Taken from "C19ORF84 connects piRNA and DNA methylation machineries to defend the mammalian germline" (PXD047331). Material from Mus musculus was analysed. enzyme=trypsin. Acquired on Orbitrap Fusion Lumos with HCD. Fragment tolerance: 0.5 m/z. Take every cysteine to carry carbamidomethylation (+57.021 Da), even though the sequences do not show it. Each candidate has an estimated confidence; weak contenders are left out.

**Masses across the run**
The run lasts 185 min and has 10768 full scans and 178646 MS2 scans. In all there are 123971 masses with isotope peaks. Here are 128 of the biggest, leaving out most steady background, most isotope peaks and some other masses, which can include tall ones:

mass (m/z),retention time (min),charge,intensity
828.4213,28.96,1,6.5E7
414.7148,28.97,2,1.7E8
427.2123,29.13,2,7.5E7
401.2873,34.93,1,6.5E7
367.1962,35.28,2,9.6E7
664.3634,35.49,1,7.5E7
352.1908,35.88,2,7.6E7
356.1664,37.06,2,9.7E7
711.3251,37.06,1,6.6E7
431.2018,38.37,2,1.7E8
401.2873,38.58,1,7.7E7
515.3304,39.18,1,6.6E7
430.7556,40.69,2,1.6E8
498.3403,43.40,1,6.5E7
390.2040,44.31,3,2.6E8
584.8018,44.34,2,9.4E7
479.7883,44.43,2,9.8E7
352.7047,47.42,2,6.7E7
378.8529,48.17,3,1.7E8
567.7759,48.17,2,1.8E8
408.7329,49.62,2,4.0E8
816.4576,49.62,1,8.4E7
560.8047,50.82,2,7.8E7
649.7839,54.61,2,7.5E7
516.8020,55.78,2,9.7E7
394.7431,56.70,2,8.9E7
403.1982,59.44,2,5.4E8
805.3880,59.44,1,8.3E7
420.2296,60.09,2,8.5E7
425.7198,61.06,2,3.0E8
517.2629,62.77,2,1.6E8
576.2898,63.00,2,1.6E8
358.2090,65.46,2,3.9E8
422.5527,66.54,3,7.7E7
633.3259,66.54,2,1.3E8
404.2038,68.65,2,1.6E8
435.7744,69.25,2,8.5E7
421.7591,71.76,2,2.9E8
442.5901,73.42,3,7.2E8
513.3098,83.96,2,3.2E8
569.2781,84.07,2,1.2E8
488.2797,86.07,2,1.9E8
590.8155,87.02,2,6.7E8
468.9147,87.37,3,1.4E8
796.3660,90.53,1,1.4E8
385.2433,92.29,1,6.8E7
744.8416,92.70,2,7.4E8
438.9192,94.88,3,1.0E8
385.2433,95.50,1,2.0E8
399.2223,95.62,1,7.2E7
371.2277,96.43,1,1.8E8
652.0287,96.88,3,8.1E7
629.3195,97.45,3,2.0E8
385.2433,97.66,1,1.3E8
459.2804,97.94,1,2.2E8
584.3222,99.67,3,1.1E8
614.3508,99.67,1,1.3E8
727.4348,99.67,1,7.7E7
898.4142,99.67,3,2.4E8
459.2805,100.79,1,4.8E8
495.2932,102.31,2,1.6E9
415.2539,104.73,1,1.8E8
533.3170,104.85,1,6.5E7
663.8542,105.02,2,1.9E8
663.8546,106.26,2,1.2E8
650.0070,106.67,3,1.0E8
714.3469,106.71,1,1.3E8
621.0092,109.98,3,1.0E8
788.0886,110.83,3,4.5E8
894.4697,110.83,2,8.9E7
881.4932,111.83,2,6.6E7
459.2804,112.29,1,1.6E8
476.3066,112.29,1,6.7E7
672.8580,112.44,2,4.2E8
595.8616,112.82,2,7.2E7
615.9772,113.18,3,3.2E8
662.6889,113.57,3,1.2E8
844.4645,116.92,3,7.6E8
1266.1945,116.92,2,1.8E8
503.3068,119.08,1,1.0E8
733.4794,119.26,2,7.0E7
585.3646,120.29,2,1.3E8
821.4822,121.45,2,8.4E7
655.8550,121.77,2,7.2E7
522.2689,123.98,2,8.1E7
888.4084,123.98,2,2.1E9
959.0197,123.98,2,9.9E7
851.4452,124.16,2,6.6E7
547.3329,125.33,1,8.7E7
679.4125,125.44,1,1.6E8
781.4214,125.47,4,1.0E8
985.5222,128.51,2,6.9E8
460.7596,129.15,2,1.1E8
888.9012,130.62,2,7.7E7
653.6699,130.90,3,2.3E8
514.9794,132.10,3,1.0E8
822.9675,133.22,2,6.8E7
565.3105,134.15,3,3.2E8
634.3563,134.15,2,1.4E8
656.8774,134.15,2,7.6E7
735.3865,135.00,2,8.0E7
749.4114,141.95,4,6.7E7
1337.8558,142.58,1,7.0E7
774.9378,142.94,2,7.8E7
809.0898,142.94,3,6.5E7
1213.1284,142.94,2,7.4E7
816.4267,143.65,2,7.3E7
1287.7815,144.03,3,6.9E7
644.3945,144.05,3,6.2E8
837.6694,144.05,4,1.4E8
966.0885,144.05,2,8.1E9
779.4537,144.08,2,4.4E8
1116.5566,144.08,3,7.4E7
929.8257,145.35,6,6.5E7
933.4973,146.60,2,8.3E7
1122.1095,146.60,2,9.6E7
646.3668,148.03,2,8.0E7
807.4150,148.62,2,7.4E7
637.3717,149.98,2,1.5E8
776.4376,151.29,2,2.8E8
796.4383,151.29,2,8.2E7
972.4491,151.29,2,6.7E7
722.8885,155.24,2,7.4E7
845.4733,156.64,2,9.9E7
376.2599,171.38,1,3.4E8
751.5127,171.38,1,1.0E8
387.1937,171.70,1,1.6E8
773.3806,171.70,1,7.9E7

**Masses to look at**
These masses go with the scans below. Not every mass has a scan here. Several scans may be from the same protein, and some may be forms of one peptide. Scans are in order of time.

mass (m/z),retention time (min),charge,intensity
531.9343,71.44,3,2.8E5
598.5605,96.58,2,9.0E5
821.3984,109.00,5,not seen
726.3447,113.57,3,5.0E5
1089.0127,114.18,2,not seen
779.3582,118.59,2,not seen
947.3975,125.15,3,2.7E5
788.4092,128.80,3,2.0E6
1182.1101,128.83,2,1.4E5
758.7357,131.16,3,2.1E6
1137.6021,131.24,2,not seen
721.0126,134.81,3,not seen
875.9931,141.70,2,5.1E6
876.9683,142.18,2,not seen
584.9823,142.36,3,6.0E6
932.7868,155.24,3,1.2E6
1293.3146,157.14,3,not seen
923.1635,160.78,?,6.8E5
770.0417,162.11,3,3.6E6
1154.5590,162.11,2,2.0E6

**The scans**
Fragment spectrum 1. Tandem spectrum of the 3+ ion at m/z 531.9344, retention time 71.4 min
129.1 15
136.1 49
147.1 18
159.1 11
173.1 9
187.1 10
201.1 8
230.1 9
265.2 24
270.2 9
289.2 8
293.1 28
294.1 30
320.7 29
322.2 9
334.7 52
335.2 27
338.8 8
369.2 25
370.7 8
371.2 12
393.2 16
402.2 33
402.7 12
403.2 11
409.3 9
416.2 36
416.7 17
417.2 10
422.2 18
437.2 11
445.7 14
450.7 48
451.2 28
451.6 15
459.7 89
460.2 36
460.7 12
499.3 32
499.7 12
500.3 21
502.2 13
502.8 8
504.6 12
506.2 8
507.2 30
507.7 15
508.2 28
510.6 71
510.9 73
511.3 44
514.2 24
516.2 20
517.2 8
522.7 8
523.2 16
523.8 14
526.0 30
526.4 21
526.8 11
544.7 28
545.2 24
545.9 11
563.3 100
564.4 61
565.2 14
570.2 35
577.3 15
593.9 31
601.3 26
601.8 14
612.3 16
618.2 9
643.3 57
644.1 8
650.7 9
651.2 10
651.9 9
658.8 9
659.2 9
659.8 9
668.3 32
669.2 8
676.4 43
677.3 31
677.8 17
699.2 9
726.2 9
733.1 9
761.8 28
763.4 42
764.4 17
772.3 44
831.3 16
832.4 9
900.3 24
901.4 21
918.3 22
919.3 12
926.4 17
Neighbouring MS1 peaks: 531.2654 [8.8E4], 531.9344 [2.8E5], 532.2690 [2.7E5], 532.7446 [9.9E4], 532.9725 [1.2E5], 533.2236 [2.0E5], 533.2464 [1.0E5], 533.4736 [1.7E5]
Leading candidate: HRDVCYSIGLVM[Oxidation]K (confidence 0.99)
Source protein: F-box only protein 21 (Fbxo21, Q8VDH1)
Annotation:
136.1,immonium Y
147.1,y1
294.1,y2 or b2
334.7,b5^2
338.8,y6^2
393.2,y3
416.2,b6^2
459.7,b7^2
506.2,y4
516.2,b8^2
526.0,p-H2O^3
544.7,b9^2
563.3,y5
601.3,b10^2
650.7,y11^2 or b11^2
668.3,b5
669.2,b5 M+1
676.4,y6
763.4,y7
764.4,y7 M+1
831.3,b6
832.4,b6 M+1
926.4,y8

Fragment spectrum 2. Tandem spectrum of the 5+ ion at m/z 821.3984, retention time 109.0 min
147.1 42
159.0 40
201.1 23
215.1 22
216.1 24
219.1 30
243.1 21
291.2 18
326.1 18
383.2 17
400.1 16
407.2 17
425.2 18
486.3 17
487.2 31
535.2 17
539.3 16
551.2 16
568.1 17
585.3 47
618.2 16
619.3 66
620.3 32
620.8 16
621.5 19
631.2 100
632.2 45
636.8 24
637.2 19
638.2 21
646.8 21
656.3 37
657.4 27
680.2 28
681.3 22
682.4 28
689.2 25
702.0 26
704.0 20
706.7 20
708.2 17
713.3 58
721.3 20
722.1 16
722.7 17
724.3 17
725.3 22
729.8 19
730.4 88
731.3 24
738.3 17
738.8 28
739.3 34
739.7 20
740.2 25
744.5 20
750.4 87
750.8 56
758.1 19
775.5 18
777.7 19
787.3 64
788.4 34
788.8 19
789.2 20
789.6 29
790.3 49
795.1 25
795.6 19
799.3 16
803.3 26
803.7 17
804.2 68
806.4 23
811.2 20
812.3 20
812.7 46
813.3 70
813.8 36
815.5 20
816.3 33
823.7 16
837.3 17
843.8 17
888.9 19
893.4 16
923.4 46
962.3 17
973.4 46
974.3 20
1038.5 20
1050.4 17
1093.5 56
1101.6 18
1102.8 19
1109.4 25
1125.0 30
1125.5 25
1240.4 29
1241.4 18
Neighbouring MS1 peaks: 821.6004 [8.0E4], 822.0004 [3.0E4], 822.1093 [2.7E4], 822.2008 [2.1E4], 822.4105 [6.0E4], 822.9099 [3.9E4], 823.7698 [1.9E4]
Leading candidate: ELTVNPAAAGDVHPIM[Oxidation]HHPPSQIDDLETQWGVGSSPQR (confidence 0.90)
Source protein: Kinesin-like protein KIF2A (Kif2a, P28740)
Annotation:
159.0,immonium W
215.1,a2
243.1,b2
326.1,b3-H2O
400.1,y3
487.2,y4
539.3,b5-H2O
551.2,y10^2
631.2,y6
632.2,y6 M+1
637.2,b6-NH3
638.2,b13^2
725.3,b7
730.4,y7
731.3,y7 M+1
787.3,y8
788.4,y8 M+1
973.4,y9
974.3,y9 M+1
1050.4,y19^2
1101.6,y10

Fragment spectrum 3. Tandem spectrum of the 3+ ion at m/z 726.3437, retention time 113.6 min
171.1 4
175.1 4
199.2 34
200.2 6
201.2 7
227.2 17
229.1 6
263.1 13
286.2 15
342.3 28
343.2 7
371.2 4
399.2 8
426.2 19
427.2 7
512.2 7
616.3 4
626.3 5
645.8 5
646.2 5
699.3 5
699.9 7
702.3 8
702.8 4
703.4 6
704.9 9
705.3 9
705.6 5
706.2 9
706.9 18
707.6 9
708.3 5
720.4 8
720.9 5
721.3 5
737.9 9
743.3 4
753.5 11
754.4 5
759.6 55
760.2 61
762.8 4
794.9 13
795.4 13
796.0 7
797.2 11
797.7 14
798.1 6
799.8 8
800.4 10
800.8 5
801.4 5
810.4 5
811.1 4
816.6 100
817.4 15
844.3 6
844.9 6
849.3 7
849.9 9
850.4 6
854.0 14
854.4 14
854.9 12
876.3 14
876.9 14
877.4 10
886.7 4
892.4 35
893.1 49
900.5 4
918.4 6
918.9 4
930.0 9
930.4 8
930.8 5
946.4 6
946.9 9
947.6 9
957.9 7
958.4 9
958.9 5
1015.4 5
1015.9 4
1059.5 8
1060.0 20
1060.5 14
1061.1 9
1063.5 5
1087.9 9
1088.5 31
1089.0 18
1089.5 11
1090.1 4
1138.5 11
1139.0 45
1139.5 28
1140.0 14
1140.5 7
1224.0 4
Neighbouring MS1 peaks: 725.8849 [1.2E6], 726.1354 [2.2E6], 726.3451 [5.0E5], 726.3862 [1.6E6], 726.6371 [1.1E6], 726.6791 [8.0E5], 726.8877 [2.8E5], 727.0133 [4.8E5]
Leading candidate: M[Oxidation]DYYNALNLYM[Oxidation]HQVLTR (confidence 0.90)
Source protein: F-box only protein 21 (Fbxo21, Q8VDH1)
Annotation:
175.1,y1
263.1,b2
371.2,y3-H2O
426.2,b3
427.2,b3 M+1
616.3,y5
737.9,y12^2
753.5,y6
754.4,y6 M+1
794.9,y13^2
876.9,y14^2
900.5,y7
958.4,y15^2
1063.5,y8

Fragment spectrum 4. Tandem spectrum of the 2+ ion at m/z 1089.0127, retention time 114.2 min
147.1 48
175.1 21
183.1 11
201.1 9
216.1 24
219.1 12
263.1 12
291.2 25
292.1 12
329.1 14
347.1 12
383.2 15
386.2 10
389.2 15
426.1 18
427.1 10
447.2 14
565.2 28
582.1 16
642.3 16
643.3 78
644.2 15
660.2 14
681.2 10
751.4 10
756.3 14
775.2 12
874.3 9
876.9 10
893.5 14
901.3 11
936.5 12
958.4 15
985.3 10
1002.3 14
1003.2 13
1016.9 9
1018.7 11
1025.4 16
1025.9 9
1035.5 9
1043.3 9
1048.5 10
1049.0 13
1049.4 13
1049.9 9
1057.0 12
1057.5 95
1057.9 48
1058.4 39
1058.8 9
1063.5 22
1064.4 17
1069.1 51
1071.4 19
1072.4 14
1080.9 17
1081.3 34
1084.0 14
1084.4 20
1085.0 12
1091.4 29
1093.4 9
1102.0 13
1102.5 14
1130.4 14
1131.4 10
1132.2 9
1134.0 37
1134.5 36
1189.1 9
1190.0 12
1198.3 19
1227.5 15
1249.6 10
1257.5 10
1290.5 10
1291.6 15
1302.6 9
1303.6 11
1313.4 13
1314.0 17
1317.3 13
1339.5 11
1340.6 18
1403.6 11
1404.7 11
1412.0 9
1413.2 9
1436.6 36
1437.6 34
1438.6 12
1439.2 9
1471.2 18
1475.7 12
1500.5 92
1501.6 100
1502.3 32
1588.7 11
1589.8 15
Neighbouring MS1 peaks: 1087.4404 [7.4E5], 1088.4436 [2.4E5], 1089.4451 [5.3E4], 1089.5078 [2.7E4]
Same neutral mass as scan 3, at another charge. Recurring here: scan 3's b2, b3, y1 and y8.
Leading candidate: M[Oxidation]DYYNALNLYM[Oxidation]HQVLTR (confidence 0.90)
Source protein: F-box only protein 21 (Fbxo21, Q8VDH1)
Annotation:
175.1,y1
263.1,b2
389.2,y3
426.1,b3
756.3,b6-H2O
1063.5,y8
1064.4,y8 M+1
1290.5,y10
1403.6,y11
1404.7,y11 M+1
1588.7,y13

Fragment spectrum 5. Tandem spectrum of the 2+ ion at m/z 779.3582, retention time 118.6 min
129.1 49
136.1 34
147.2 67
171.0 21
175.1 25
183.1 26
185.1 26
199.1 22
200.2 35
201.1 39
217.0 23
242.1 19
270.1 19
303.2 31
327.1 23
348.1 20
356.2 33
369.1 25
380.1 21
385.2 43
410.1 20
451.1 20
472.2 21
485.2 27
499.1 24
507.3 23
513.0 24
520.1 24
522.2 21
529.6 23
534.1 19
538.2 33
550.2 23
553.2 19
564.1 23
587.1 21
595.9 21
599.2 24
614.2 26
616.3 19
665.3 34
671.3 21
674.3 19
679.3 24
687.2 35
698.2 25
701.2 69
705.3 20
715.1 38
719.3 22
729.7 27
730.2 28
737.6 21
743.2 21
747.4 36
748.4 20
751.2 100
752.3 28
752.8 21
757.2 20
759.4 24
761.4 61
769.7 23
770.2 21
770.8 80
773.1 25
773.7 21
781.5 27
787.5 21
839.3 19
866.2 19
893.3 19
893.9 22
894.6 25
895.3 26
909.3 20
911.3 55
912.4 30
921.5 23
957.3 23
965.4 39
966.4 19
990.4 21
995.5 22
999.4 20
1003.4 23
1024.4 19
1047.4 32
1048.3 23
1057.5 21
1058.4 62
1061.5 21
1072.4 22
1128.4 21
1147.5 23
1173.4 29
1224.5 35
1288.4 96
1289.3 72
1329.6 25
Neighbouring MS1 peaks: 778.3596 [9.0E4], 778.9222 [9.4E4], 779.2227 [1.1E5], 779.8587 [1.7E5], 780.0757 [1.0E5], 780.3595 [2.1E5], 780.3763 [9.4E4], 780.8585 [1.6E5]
Leading candidate: VGIN[Deamidated]DFCPM[Oxidation]GFGVK (confidence 0.95)
Source protein: Biglycan (Bgn, P28653)
Annotation:
129.1,a2
147.2,y1
242.1,a3
270.1,b3
303.2,y3
385.2,b4
472.2,a5
507.3,y5
587.1,y10^2
701.2,y12^2
729.7,y13^2
751.2,y7
752.3,y7 M+1
770.8,p-H2O^2
911.3,y8
912.4,y8 M+1
1058.4,y9
1173.4,y10
1288.4,y11
1289.3,y11 M+1

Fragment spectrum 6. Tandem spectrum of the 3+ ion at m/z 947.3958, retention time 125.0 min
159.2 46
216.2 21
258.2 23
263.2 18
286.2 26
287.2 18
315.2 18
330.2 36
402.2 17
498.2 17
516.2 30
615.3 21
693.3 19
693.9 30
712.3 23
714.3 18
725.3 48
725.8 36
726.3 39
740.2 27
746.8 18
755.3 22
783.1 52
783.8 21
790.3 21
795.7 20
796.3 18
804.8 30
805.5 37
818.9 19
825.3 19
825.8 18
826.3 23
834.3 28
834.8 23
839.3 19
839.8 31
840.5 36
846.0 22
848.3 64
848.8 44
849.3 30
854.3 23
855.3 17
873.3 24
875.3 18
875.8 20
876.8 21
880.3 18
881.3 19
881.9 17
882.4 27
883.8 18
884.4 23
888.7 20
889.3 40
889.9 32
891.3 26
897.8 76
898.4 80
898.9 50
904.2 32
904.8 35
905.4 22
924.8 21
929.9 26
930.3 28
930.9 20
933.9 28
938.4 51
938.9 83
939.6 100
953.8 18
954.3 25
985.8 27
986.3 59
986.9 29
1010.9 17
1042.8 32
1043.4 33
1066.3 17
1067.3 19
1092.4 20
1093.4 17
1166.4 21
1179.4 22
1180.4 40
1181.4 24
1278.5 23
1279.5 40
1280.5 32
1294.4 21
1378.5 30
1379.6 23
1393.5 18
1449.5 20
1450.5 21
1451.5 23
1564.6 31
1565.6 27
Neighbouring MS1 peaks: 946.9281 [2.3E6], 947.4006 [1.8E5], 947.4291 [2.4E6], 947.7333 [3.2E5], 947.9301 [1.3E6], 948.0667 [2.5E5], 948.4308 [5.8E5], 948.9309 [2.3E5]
Leading candidate: YGYNCVIYGWDPTCM[Oxidation]M[Oxidation]GHEWIR (confidence 0.90)
Source protein: F-box only protein 21 (Fbxo21, Q8VDH1)
Annotation:
159.2,immonium W
498.2,b4
725.3,y11^2
740.2,y5 or b6-NH3
783.1,y12^2
795.7,b13^2
875.3,b14^2
904.8,y14^2
986.3,y15^2
1042.8,y16^2
1092.4,y17^2
1449.5,y11
1450.5,y11 M+1
1564.6,y12
1565.6,y12 M+1

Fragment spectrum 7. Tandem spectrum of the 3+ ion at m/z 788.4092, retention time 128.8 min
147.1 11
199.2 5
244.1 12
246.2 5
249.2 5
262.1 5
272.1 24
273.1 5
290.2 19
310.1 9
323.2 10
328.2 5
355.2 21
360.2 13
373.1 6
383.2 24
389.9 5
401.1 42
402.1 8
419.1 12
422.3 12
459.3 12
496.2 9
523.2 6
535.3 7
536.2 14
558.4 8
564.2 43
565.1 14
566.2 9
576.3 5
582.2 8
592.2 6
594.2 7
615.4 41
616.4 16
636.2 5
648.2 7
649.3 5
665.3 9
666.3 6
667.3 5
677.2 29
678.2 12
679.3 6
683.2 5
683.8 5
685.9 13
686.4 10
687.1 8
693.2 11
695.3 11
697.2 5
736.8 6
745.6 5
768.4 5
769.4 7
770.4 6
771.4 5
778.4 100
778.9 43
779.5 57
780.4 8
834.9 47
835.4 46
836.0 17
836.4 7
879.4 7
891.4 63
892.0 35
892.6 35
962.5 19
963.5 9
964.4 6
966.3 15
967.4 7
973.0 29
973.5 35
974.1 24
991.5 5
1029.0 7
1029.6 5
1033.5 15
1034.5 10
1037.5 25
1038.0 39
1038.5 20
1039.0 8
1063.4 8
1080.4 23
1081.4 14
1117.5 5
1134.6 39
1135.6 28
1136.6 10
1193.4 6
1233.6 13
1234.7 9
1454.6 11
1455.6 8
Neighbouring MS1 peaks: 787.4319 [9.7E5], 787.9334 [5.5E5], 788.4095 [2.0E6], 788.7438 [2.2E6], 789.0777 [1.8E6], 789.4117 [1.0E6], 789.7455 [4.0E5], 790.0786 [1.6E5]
Leading candidate: ECEYLIGQHVTAALYGVVNVK (confidence 0.99)
Source protein: F-box only protein 21 (Fbxo21, Q8VDH1)
Annotation:
147.1,y1
246.2,y2
262.1,a2
272.1,b2-H2O
290.2,b2
360.2,y3
389.9,y7^2
401.1,b3-H2O
402.1,b3-H2O M+1
419.1,b3
459.3,y4
558.4,y5
564.2,b4-H2O
565.1,b4-H2O M+1
582.2,b4
615.4,y6
616.4,y6 M+1
685.9,y13^2
695.3,b5
736.8,b13^2
778.4,y7
778.9,y15^2
834.9,y16^2
891.4,y8
892.0,y17^2
962.5,y9
963.5,y9 M+1
973.5,y18^2
1033.5,y10
1034.5,y10 M+1
1038.0,y19^2
1134.6,y11
1135.6,y11 M+1
1233.6,y12
1234.7,y12 M+1
1454.6,b13-H2O
1455.6,b13-H2O M+1

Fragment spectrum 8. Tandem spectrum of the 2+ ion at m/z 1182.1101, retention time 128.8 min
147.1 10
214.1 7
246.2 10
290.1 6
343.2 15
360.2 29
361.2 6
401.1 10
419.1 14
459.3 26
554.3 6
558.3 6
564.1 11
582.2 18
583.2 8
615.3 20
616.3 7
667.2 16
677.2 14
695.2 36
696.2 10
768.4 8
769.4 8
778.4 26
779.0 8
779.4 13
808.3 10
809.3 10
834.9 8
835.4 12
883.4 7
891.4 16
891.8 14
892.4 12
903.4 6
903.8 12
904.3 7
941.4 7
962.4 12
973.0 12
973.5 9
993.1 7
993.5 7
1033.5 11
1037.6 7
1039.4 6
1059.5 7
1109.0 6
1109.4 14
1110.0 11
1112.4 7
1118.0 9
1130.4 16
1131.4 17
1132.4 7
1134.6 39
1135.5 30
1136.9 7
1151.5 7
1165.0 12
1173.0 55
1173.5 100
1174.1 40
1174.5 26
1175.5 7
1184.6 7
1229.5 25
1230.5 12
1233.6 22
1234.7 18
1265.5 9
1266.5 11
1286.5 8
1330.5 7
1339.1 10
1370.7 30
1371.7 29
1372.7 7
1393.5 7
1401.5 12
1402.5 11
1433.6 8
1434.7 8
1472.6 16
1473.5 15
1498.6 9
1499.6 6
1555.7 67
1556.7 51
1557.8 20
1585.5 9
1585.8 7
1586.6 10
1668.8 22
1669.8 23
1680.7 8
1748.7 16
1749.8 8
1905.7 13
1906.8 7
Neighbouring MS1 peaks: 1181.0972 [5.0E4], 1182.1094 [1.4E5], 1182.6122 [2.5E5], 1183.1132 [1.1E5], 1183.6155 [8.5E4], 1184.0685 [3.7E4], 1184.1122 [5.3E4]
Same neutral mass as scan 7, at another charge and at about the same time. Recurring here: that scan's y8, y9, y10, y11, y12, y16^2, y18^2 and y19^2.
Leading candidate: ECEYLIGQHVTAALYGVVNVK (confidence 0.99)
Source protein: F-box only protein 21 (Fbxo21, Q8VDH1)
Annotation:
147.1,y1
246.2,y2
290.1,b2
343.2,y3-NH3
360.2,y3
361.2,y3 M+1
401.1,b3-H2O
419.1,b3
459.3,y4
554.3,a4
558.3,y5
564.1,b4-H2O
582.2,b4
583.2,b4 M+1
615.3,y6
616.3,y6 M+1
667.2,a5
677.2,b5-H2O
695.2,b5
696.2,b5 M+1
778.4,y7
808.3,b6
835.4,y16^2
891.4,y8
903.4,b16^2
962.4,y9
973.0,y18^2
1033.5,y10
1037.6,y19^2
1059.5,b19^2
1112.4,b9-H2O
1118.0,y20^2
1130.4,b9
1134.6,y11
1135.5,y11 M+1
1173.0,p-H2O^2
1229.5,b10
1230.5,b10 M+1
1233.6,y12
1234.7,y12 M+1
1330.5,b11
1370.7,y13
1371.7,y13 M+1
1401.5,b12
1402.5,b12 M+1
1472.6,b13
1473.5,b13 M+1
1498.6,y14
1499.6,y14 M+1
1555.7,y15
1556.7,y15 M+1
1585.8,b14
1668.8,y16
1669.8,y16 M+1
1748.7,b15
1749.8,b15 M+1

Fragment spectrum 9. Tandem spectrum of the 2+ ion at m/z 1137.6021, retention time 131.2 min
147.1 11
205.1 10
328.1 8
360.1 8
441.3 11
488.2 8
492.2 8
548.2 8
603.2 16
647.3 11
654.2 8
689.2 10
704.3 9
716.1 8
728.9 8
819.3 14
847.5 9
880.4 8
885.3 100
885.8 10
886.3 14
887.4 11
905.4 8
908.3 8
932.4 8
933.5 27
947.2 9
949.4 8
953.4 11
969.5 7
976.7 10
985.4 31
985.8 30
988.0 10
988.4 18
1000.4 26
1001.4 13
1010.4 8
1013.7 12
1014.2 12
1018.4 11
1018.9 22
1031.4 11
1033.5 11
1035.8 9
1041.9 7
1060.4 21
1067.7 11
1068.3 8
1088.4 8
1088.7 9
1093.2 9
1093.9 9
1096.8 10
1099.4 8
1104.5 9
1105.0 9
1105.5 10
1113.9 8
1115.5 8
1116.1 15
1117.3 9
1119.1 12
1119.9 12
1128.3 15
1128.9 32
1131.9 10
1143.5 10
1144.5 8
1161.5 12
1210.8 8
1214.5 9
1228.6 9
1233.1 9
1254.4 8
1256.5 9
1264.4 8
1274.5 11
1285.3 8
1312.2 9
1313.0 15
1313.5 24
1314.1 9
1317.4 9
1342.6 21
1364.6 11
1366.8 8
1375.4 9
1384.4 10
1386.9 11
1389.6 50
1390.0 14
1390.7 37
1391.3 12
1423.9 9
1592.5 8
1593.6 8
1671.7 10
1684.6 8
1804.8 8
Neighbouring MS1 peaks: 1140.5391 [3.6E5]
Leading candidate: VLDILQHIQTLDPGQHGAVGY (confidence 0.99)
Source protein: F-box only protein 21 (Fbxo21, Q8VDH1)
Annotation:
328.1,b3
441.3,b4
548.2,y11-H2O^2
603.2,y6
819.3,b7
885.3,y9
905.4,b16^2
908.3,y17-H2O^2
932.4,b8
933.5,b17^2
1000.4,y10
1001.4,y10 M+1
1031.4,y19^2
1060.4,b9
1128.9,p-H2O^2
1143.5,b10-H2O
1161.5,b10
1214.5,y12
1256.5,b11-H2O
1274.5,b11
1342.6,y13
1389.6,b12
1592.5,y15
1593.6,y15 M+1
1671.7,b15

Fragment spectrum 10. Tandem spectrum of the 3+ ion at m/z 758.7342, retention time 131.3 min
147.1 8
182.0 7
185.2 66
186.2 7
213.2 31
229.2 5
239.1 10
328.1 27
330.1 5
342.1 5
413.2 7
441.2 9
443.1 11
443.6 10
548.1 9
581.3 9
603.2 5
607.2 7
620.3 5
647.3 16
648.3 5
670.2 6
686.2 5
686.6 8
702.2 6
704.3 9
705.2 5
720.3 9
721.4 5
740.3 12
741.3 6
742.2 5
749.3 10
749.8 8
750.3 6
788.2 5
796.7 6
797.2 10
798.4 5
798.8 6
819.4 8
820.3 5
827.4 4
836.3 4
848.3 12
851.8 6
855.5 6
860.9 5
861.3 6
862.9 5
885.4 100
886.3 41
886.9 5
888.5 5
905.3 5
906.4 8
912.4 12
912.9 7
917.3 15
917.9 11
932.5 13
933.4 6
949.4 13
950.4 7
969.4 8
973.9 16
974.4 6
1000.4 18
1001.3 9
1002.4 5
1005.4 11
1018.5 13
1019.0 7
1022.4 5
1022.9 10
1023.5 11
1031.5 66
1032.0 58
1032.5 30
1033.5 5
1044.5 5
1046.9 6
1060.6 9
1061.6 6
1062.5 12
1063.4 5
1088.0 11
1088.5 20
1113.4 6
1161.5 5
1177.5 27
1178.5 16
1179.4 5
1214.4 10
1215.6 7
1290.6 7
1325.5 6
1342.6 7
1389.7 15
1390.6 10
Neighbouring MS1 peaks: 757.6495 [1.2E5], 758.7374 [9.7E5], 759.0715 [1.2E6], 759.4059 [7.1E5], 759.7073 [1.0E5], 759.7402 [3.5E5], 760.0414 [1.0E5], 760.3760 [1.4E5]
The same neutral mass as scan 9, in a different charge state and at about the same time. The peaks in common include that scan's b10, b12, y6, y9, y10, y12, y13 and y19^2.
Leading candidate: VLDILQHIQTLDPGQHGAVGY (confidence 0.99)
Source protein: F-box only protein 21 (Fbxo21, Q8VDH1)
Annotation:
182.0,y1
185.2,a2
213.2,b2
239.1,y2
328.1,b3
413.2,a4
441.2,b4
443.1,y9^2
548.1,y11-H2O^2
581.3,b10^2
603.2,y6
797.2,y15^2
819.4,b7
820.3,b7 M+1
836.3,b15^2
860.9,y16^2
885.4,y9
886.3,y9 M+1
917.3,y17^2
932.5,b8
969.4,b18^2
973.9,y18^2
1000.4,y10
1001.3,y10 M+1
1018.5,b19^2
1022.9,y19-NH3^2 or y19-H2O^2
1031.5,y19^2
1046.9,b20^2
1060.6,b9
1061.6,b9 M+1
1088.5,y20^2
1113.4,y11
1161.5,b10
1214.4,y12
1215.6,y12 M+1
1325.5,y13-NH3
1342.6,y13
1389.7,b12
1390.6,b12 M+1

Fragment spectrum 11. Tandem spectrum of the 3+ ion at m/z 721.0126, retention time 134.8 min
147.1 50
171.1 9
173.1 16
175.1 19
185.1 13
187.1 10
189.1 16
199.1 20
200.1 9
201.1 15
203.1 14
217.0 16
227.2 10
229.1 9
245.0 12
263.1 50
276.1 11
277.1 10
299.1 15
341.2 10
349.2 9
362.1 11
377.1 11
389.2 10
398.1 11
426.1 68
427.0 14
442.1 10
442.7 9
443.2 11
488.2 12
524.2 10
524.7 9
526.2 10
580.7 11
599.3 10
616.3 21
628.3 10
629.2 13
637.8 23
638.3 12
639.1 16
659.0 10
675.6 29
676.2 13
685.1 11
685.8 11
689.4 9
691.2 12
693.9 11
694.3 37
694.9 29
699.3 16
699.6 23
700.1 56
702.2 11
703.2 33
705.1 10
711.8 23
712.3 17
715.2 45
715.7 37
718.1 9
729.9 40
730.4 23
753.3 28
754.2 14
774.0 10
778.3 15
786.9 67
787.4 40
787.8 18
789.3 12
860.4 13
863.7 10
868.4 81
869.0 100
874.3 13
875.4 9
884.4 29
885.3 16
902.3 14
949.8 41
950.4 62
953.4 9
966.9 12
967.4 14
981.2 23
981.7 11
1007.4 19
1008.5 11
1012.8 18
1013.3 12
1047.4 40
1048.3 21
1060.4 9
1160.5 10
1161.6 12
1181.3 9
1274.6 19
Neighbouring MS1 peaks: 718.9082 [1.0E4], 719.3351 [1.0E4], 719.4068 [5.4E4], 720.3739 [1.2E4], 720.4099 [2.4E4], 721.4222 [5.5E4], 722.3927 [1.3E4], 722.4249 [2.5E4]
Compared with scan 3, the neutral mass is about 15.99 Da lighter. The peaks in common include that scan's b2, b3, y1, y5 and y6. Moved by the same mass, divided by the ion's charge: that scan's y7 to 884.4, y8 to 1047.4, y12^2 to 729.9, y13^2 to 786.9, y14^2 to 868.4.
Leading candidate: M[Oxidation]DYYNALNLYMHQVLTR (confidence 0.99)
Source protein: F-box only protein 21 (Fbxo21, Q8VDH1)
Annotation:
175.1,y1
263.1,b2
276.1,y2
389.2,y3
398.1,a3
426.1,b3
427.0,b3 M+1
488.2,y4
524.2,y8^2
580.7,y9^2
599.3,y5-NH3
616.3,y5
637.8,y10^2
639.1,b10^2
694.3,y11^2
703.2,b5
715.2,p-H2O^3
729.9,y12^2
753.3,y6
754.2,y6 M+1
786.9,y13^2
868.4,y14^2
884.4,y7
885.3,y7 M+1
950.4,y15^2
1007.4,y16^2
1047.4,y8
1048.3,y8 M+1
1160.5,y9
1274.6,y10

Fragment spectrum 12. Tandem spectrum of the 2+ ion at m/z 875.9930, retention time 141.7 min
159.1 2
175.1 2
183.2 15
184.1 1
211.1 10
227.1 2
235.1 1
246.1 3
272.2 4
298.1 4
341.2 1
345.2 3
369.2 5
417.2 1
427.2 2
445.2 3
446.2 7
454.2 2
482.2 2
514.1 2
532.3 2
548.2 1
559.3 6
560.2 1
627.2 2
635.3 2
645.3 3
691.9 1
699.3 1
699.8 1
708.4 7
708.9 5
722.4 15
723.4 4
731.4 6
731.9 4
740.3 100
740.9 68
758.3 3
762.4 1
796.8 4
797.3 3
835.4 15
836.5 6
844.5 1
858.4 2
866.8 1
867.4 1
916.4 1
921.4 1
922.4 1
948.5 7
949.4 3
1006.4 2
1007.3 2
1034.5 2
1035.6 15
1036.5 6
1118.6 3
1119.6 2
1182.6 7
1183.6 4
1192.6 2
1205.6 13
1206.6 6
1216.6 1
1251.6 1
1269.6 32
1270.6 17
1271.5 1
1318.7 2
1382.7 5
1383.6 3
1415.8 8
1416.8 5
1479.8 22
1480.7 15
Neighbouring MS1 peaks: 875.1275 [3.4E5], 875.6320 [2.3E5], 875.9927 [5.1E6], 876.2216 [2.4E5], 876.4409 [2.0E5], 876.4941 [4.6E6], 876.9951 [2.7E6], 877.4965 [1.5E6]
Leading candidate: TGIPISM[Oxidation]SLLYLTVAR (confidence 0.99)
Source protein: F-box only protein 21 (Fbxo21, Q8VDH1)
Annotation:
175.1,y1
246.1,y2
272.2,b3
345.2,y3
369.2,b4
446.2,y4
482.2,b5
559.3,y5
560.2,y5 M+1
635.3,y11^2
722.4,y6
723.4,y6 M+1
731.4,y13-H2O^2
740.3,y13^2
796.8,y14^2
835.4,y7
836.5,y7 M+1
916.4,b9
948.5,y8
949.4,y8 M+1
1035.6,y9
1036.5,y9 M+1
1182.6,y10
1183.6,y10 M+1
1269.6,y11
1270.6,y11 M+1
1382.7,y12
1383.6,y12 M+1
1479.8,y13
1480.7,y13 M+1

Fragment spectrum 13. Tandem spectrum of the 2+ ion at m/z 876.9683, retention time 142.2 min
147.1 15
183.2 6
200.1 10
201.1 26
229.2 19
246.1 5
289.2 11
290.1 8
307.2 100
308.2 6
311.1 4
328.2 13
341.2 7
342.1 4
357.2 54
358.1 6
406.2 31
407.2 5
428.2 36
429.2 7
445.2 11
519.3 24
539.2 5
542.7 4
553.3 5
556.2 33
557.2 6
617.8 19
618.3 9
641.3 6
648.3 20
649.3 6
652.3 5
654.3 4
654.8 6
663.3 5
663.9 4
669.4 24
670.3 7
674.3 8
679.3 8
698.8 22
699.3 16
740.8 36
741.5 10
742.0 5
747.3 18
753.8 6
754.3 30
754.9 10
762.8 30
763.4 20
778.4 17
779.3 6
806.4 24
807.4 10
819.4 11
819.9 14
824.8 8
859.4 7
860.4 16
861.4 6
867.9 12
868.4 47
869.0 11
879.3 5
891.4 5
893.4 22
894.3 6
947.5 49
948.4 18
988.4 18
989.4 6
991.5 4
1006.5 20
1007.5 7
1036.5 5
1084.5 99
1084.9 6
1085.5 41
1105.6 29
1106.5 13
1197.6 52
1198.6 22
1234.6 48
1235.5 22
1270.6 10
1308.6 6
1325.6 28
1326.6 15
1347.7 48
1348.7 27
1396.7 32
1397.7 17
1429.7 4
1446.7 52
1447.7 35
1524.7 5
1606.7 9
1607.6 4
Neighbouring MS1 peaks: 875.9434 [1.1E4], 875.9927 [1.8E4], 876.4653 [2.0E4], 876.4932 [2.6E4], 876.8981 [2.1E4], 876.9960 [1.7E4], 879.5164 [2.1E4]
Leading candidate: DIQAQIHSIVELVCK (confidence 0.99)
Source protein: F-box only protein 21 (Fbxo21, Q8VDH1)
Annotation:
147.1,y1
201.1,a2
229.2,b2
289.2,y2-H2O
307.2,y2
357.2,b3
358.1,b3 M+1
406.2,y3
407.2,y3 M+1
428.2,b4
429.2,b4 M+1
519.3,y4
539.2,b5-NH3
542.7,y9^2
553.3,b10^2
556.2,b5
557.2,b5 M+1
617.8,b11^2
641.3,a6
648.3,y5
649.3,y5 M+1
652.3,b6-NH3
654.3,y11-H2O^2
663.3,y11^2
669.4,b6
670.3,b6 M+1
674.3,b12^2
698.8,y12^2
747.3,y6
762.8,y13^2
778.4,a7
806.4,b7
807.4,b7 M+1
819.9,y14^2
860.4,y7
861.4,y7 M+1
868.4,p-H2O^2
893.4,b8
894.3,b8 M+1
947.5,y8
948.4,y8 M+1
988.4,b9-H2O
1006.5,b9
1007.5,b9 M+1
1084.5,y9
1105.6,b10
1106.5,b10 M+1
1197.6,y10
1198.6,y10 M+1
1234.6,b11
1235.5,b11 M+1
1308.6,y11-NH3
1325.6,y11
1326.6,y11 M+1
1347.7,b12
1348.7,b12 M+1
1396.7,y12
1397.7,y12 M+1
1429.7,b13-NH3
1446.7,b13
1447.7,b13 M+1
1524.7,y13
1606.7,b14
1607.6,b14 M+1

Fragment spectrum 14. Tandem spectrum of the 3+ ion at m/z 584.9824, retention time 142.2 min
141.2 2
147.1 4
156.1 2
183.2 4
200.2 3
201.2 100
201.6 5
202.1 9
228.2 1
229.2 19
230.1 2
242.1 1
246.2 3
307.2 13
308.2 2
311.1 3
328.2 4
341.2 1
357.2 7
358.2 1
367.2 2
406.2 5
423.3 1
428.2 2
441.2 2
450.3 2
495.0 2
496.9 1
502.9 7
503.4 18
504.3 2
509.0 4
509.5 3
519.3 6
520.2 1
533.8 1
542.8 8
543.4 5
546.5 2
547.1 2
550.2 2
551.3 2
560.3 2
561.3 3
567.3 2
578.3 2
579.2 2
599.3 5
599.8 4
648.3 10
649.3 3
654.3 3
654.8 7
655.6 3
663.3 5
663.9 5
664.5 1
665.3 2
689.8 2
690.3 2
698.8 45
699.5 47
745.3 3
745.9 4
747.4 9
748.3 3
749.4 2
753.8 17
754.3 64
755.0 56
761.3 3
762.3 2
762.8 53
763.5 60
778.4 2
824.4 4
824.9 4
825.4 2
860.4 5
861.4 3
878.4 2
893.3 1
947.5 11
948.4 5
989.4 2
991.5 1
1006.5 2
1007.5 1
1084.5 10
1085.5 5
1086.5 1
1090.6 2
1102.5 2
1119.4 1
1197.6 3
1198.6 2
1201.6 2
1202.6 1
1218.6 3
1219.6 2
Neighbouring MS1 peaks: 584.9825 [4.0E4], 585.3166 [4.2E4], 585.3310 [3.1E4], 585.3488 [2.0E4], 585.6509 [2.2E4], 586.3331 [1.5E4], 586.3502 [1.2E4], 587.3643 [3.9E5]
Same neutral mass as scan 13, at another charge and at about the same time. Shared peaks include that scan's y7, y8, y9, y9^2, y10, y11^2, y12^2 and y13^2.
Leading candidate: DIQAQIHSIVELVCK (confidence 0.99)
Source protein: F-box only protein 21 (Fbxo21, Q8VDH1)
Annotation:
147.1,y1
201.2,a2
229.2,b2
307.2,y2
357.2,b3
358.2,b3 M+1
406.2,y3
519.3,y4
520.2,y4 M+1
542.8,y9^2
599.3,y10^2
648.3,y5
649.3,y5 M+1
663.3,y11^2
698.8,y12^2
747.4,y6
748.3,y6 M+1
753.8,y13-H2O^2
762.8,y13^2
860.4,y7
861.4,y7 M+1
947.5,y8
948.4,y8 M+1
1006.5,b9
1007.5,b9 M+1
1084.5,y9
1085.5,y9 M+1
1197.6,y10
1198.6,y10 M+1

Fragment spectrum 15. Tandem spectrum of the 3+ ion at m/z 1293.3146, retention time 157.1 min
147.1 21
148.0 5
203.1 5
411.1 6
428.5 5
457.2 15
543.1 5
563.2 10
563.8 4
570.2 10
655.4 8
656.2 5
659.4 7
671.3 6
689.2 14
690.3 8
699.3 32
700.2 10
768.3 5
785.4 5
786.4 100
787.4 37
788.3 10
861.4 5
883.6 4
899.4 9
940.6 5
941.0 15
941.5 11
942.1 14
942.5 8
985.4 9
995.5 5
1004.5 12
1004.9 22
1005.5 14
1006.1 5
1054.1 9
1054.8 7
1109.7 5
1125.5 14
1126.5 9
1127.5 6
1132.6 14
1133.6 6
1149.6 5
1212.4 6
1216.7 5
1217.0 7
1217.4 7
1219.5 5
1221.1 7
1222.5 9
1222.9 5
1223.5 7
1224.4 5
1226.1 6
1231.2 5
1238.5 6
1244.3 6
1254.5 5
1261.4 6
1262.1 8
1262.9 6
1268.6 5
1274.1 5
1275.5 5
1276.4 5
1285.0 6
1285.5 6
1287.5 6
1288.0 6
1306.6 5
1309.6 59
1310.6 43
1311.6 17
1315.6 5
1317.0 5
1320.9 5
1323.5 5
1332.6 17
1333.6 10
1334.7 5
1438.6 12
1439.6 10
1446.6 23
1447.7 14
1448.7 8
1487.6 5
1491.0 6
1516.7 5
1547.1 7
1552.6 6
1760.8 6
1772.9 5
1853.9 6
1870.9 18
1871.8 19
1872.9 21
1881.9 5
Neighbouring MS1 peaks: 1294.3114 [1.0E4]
Leading candidate: GKEIDLESIFSLNPDLVPDEDIEPSPELPPPSSSSK (confidence 0.99)
Source protein: Kinesin-like protein KIF2A (Kif2a, P28740)
Annotation:
147.1,y1
411.1,b4-NH3
543.1,b5
563.2,y11^2
655.4,y13^2
656.2,b6
671.3,y7-H2O
689.2,y7
690.3,y7 M+1
785.4,b7
786.4,y8
787.4,y8 M+1
899.4,y9
985.4,b9
1004.9,y19^2
1054.1,y20^2
1125.5,y11
1126.5,y11 M+1
1132.6,b10
1133.6,b10 M+1
1216.7,y23^2
1219.5,b11
1285.0,b23^2
1309.6,y13
1310.6,y13 M+1
1315.6,b12-NH3
1332.6,b12
1438.6,y14
1439.6,y14 M+1
1446.6,b13
1447.7,b13 M+1
1853.9,b17-NH3
1870.9,b17
1871.8,b17 M+1

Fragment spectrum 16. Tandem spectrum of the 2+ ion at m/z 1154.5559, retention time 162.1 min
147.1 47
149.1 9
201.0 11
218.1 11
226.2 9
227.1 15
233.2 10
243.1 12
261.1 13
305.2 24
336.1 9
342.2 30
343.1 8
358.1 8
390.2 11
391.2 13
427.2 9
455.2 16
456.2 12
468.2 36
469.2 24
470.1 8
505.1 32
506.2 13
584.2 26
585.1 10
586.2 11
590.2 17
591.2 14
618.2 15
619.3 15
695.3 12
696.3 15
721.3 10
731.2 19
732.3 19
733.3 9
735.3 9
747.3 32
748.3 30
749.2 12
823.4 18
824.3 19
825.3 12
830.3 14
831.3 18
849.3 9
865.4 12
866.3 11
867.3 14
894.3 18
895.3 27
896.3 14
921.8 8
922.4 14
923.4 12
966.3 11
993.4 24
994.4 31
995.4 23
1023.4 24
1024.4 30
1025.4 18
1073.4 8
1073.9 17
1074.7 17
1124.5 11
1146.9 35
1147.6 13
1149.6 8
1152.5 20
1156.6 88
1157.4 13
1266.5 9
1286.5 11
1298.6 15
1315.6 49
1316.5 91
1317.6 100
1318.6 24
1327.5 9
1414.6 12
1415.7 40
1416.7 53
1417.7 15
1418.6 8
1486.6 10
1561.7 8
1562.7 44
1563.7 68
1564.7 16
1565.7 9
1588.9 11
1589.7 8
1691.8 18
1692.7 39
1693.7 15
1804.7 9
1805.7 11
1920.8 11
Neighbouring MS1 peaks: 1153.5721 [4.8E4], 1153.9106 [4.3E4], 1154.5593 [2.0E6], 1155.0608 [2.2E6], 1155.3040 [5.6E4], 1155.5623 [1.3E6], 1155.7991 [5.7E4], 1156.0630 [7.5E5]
Leading candidate: YPEDLEFVYETVQNIYSAK (confidence 0.99)
Source protein: F-box only protein 21 (Fbxo21, Q8VDH1)
Annotation:
147.1,y1
218.1,y2
233.2,a2
243.1,b2-H2O
261.1,b2
305.2,y3
390.2,b3
468.2,y4
505.1,b4
506.2,b4 M+1
590.2,a5
618.2,b5
695.3,y6
747.3,b6
823.4,y7
894.3,b7
922.4,y8
993.4,b8
1023.4,y9
1024.4,y17^2
1152.5,y10
1156.6,b9
1298.6,y11-NH3
1315.6,y11
1414.6,y12
1561.7,y13

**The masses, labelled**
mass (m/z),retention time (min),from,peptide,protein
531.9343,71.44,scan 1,HRDVCYSIGLVM[Oxidation]K,Fbxo21
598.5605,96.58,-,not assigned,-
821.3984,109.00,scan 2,ELTVNPAAAGDVHPIM[Oxidation]HHPPSQIDDLETQWGVGSSPQR,Kif2a
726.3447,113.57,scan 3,M[Oxidation]DYYNALNLYM[Oxidation]HQVLTR,Fbxo21
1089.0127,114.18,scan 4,M[Oxidation]DYYNALNLYM[Oxidation]HQVLTR,Fbxo21
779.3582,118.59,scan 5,VGIN[Deamidated]DFCPM[Oxidation]GFGVK,Bgn
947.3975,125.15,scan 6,YGYNCVIYGWDPTCM[Oxidation]M[Oxidation]GHEWIR,Fbxo21
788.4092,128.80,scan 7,ECEYLIGQHVTAALYGVVNVK,Fbxo21
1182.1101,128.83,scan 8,ECEYLIGQHVTAALYGVVNVK,Fbxo21
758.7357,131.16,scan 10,VLDILQHIQTLDPGQHGAVGY,Fbxo21
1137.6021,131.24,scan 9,VLDILQHIQTLDPGQHGAVGY,Fbxo21
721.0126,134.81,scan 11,M[Oxidation]DYYNALNLYMHQVLTR,Fbxo21
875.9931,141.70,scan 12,TGIPISM[Oxidation]SLLYLTVAR,Fbxo21
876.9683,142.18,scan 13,DIQAQIHSIVELVCK,Fbxo21
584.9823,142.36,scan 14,DIQAQIHSIVELVCK,Fbxo21
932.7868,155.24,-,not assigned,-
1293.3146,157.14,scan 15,GKEIDLESIFSLNPDLVPDEDIEPSPELPPPSSSSK,Kif2a
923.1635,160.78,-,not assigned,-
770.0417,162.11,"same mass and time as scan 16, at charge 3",YPEDLEFVYETVQNIYSAK,Fbxo21
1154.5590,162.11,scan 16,YPEDLEFVYETVQNIYSAK,Fbxo21

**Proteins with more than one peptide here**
- Scans 1, 3, 4, 6, 7, 8, 9, 10, 11, 12, 13, 14 and 16: 8 peptides of F-box only protein 21 (Fbxo21, Q8VDH1). These scans cover residues 216-230, 280-296, 298-313, 362-382, 450-470, 498-510, 514-535 and 604-622 of its 627 residues.
- Scans 2 and 15: 2 peptides of Kinesin-like protein KIF2A (Kif2a, P28740). These scans cover residues 51-86 and 551-588 of its 705 residues.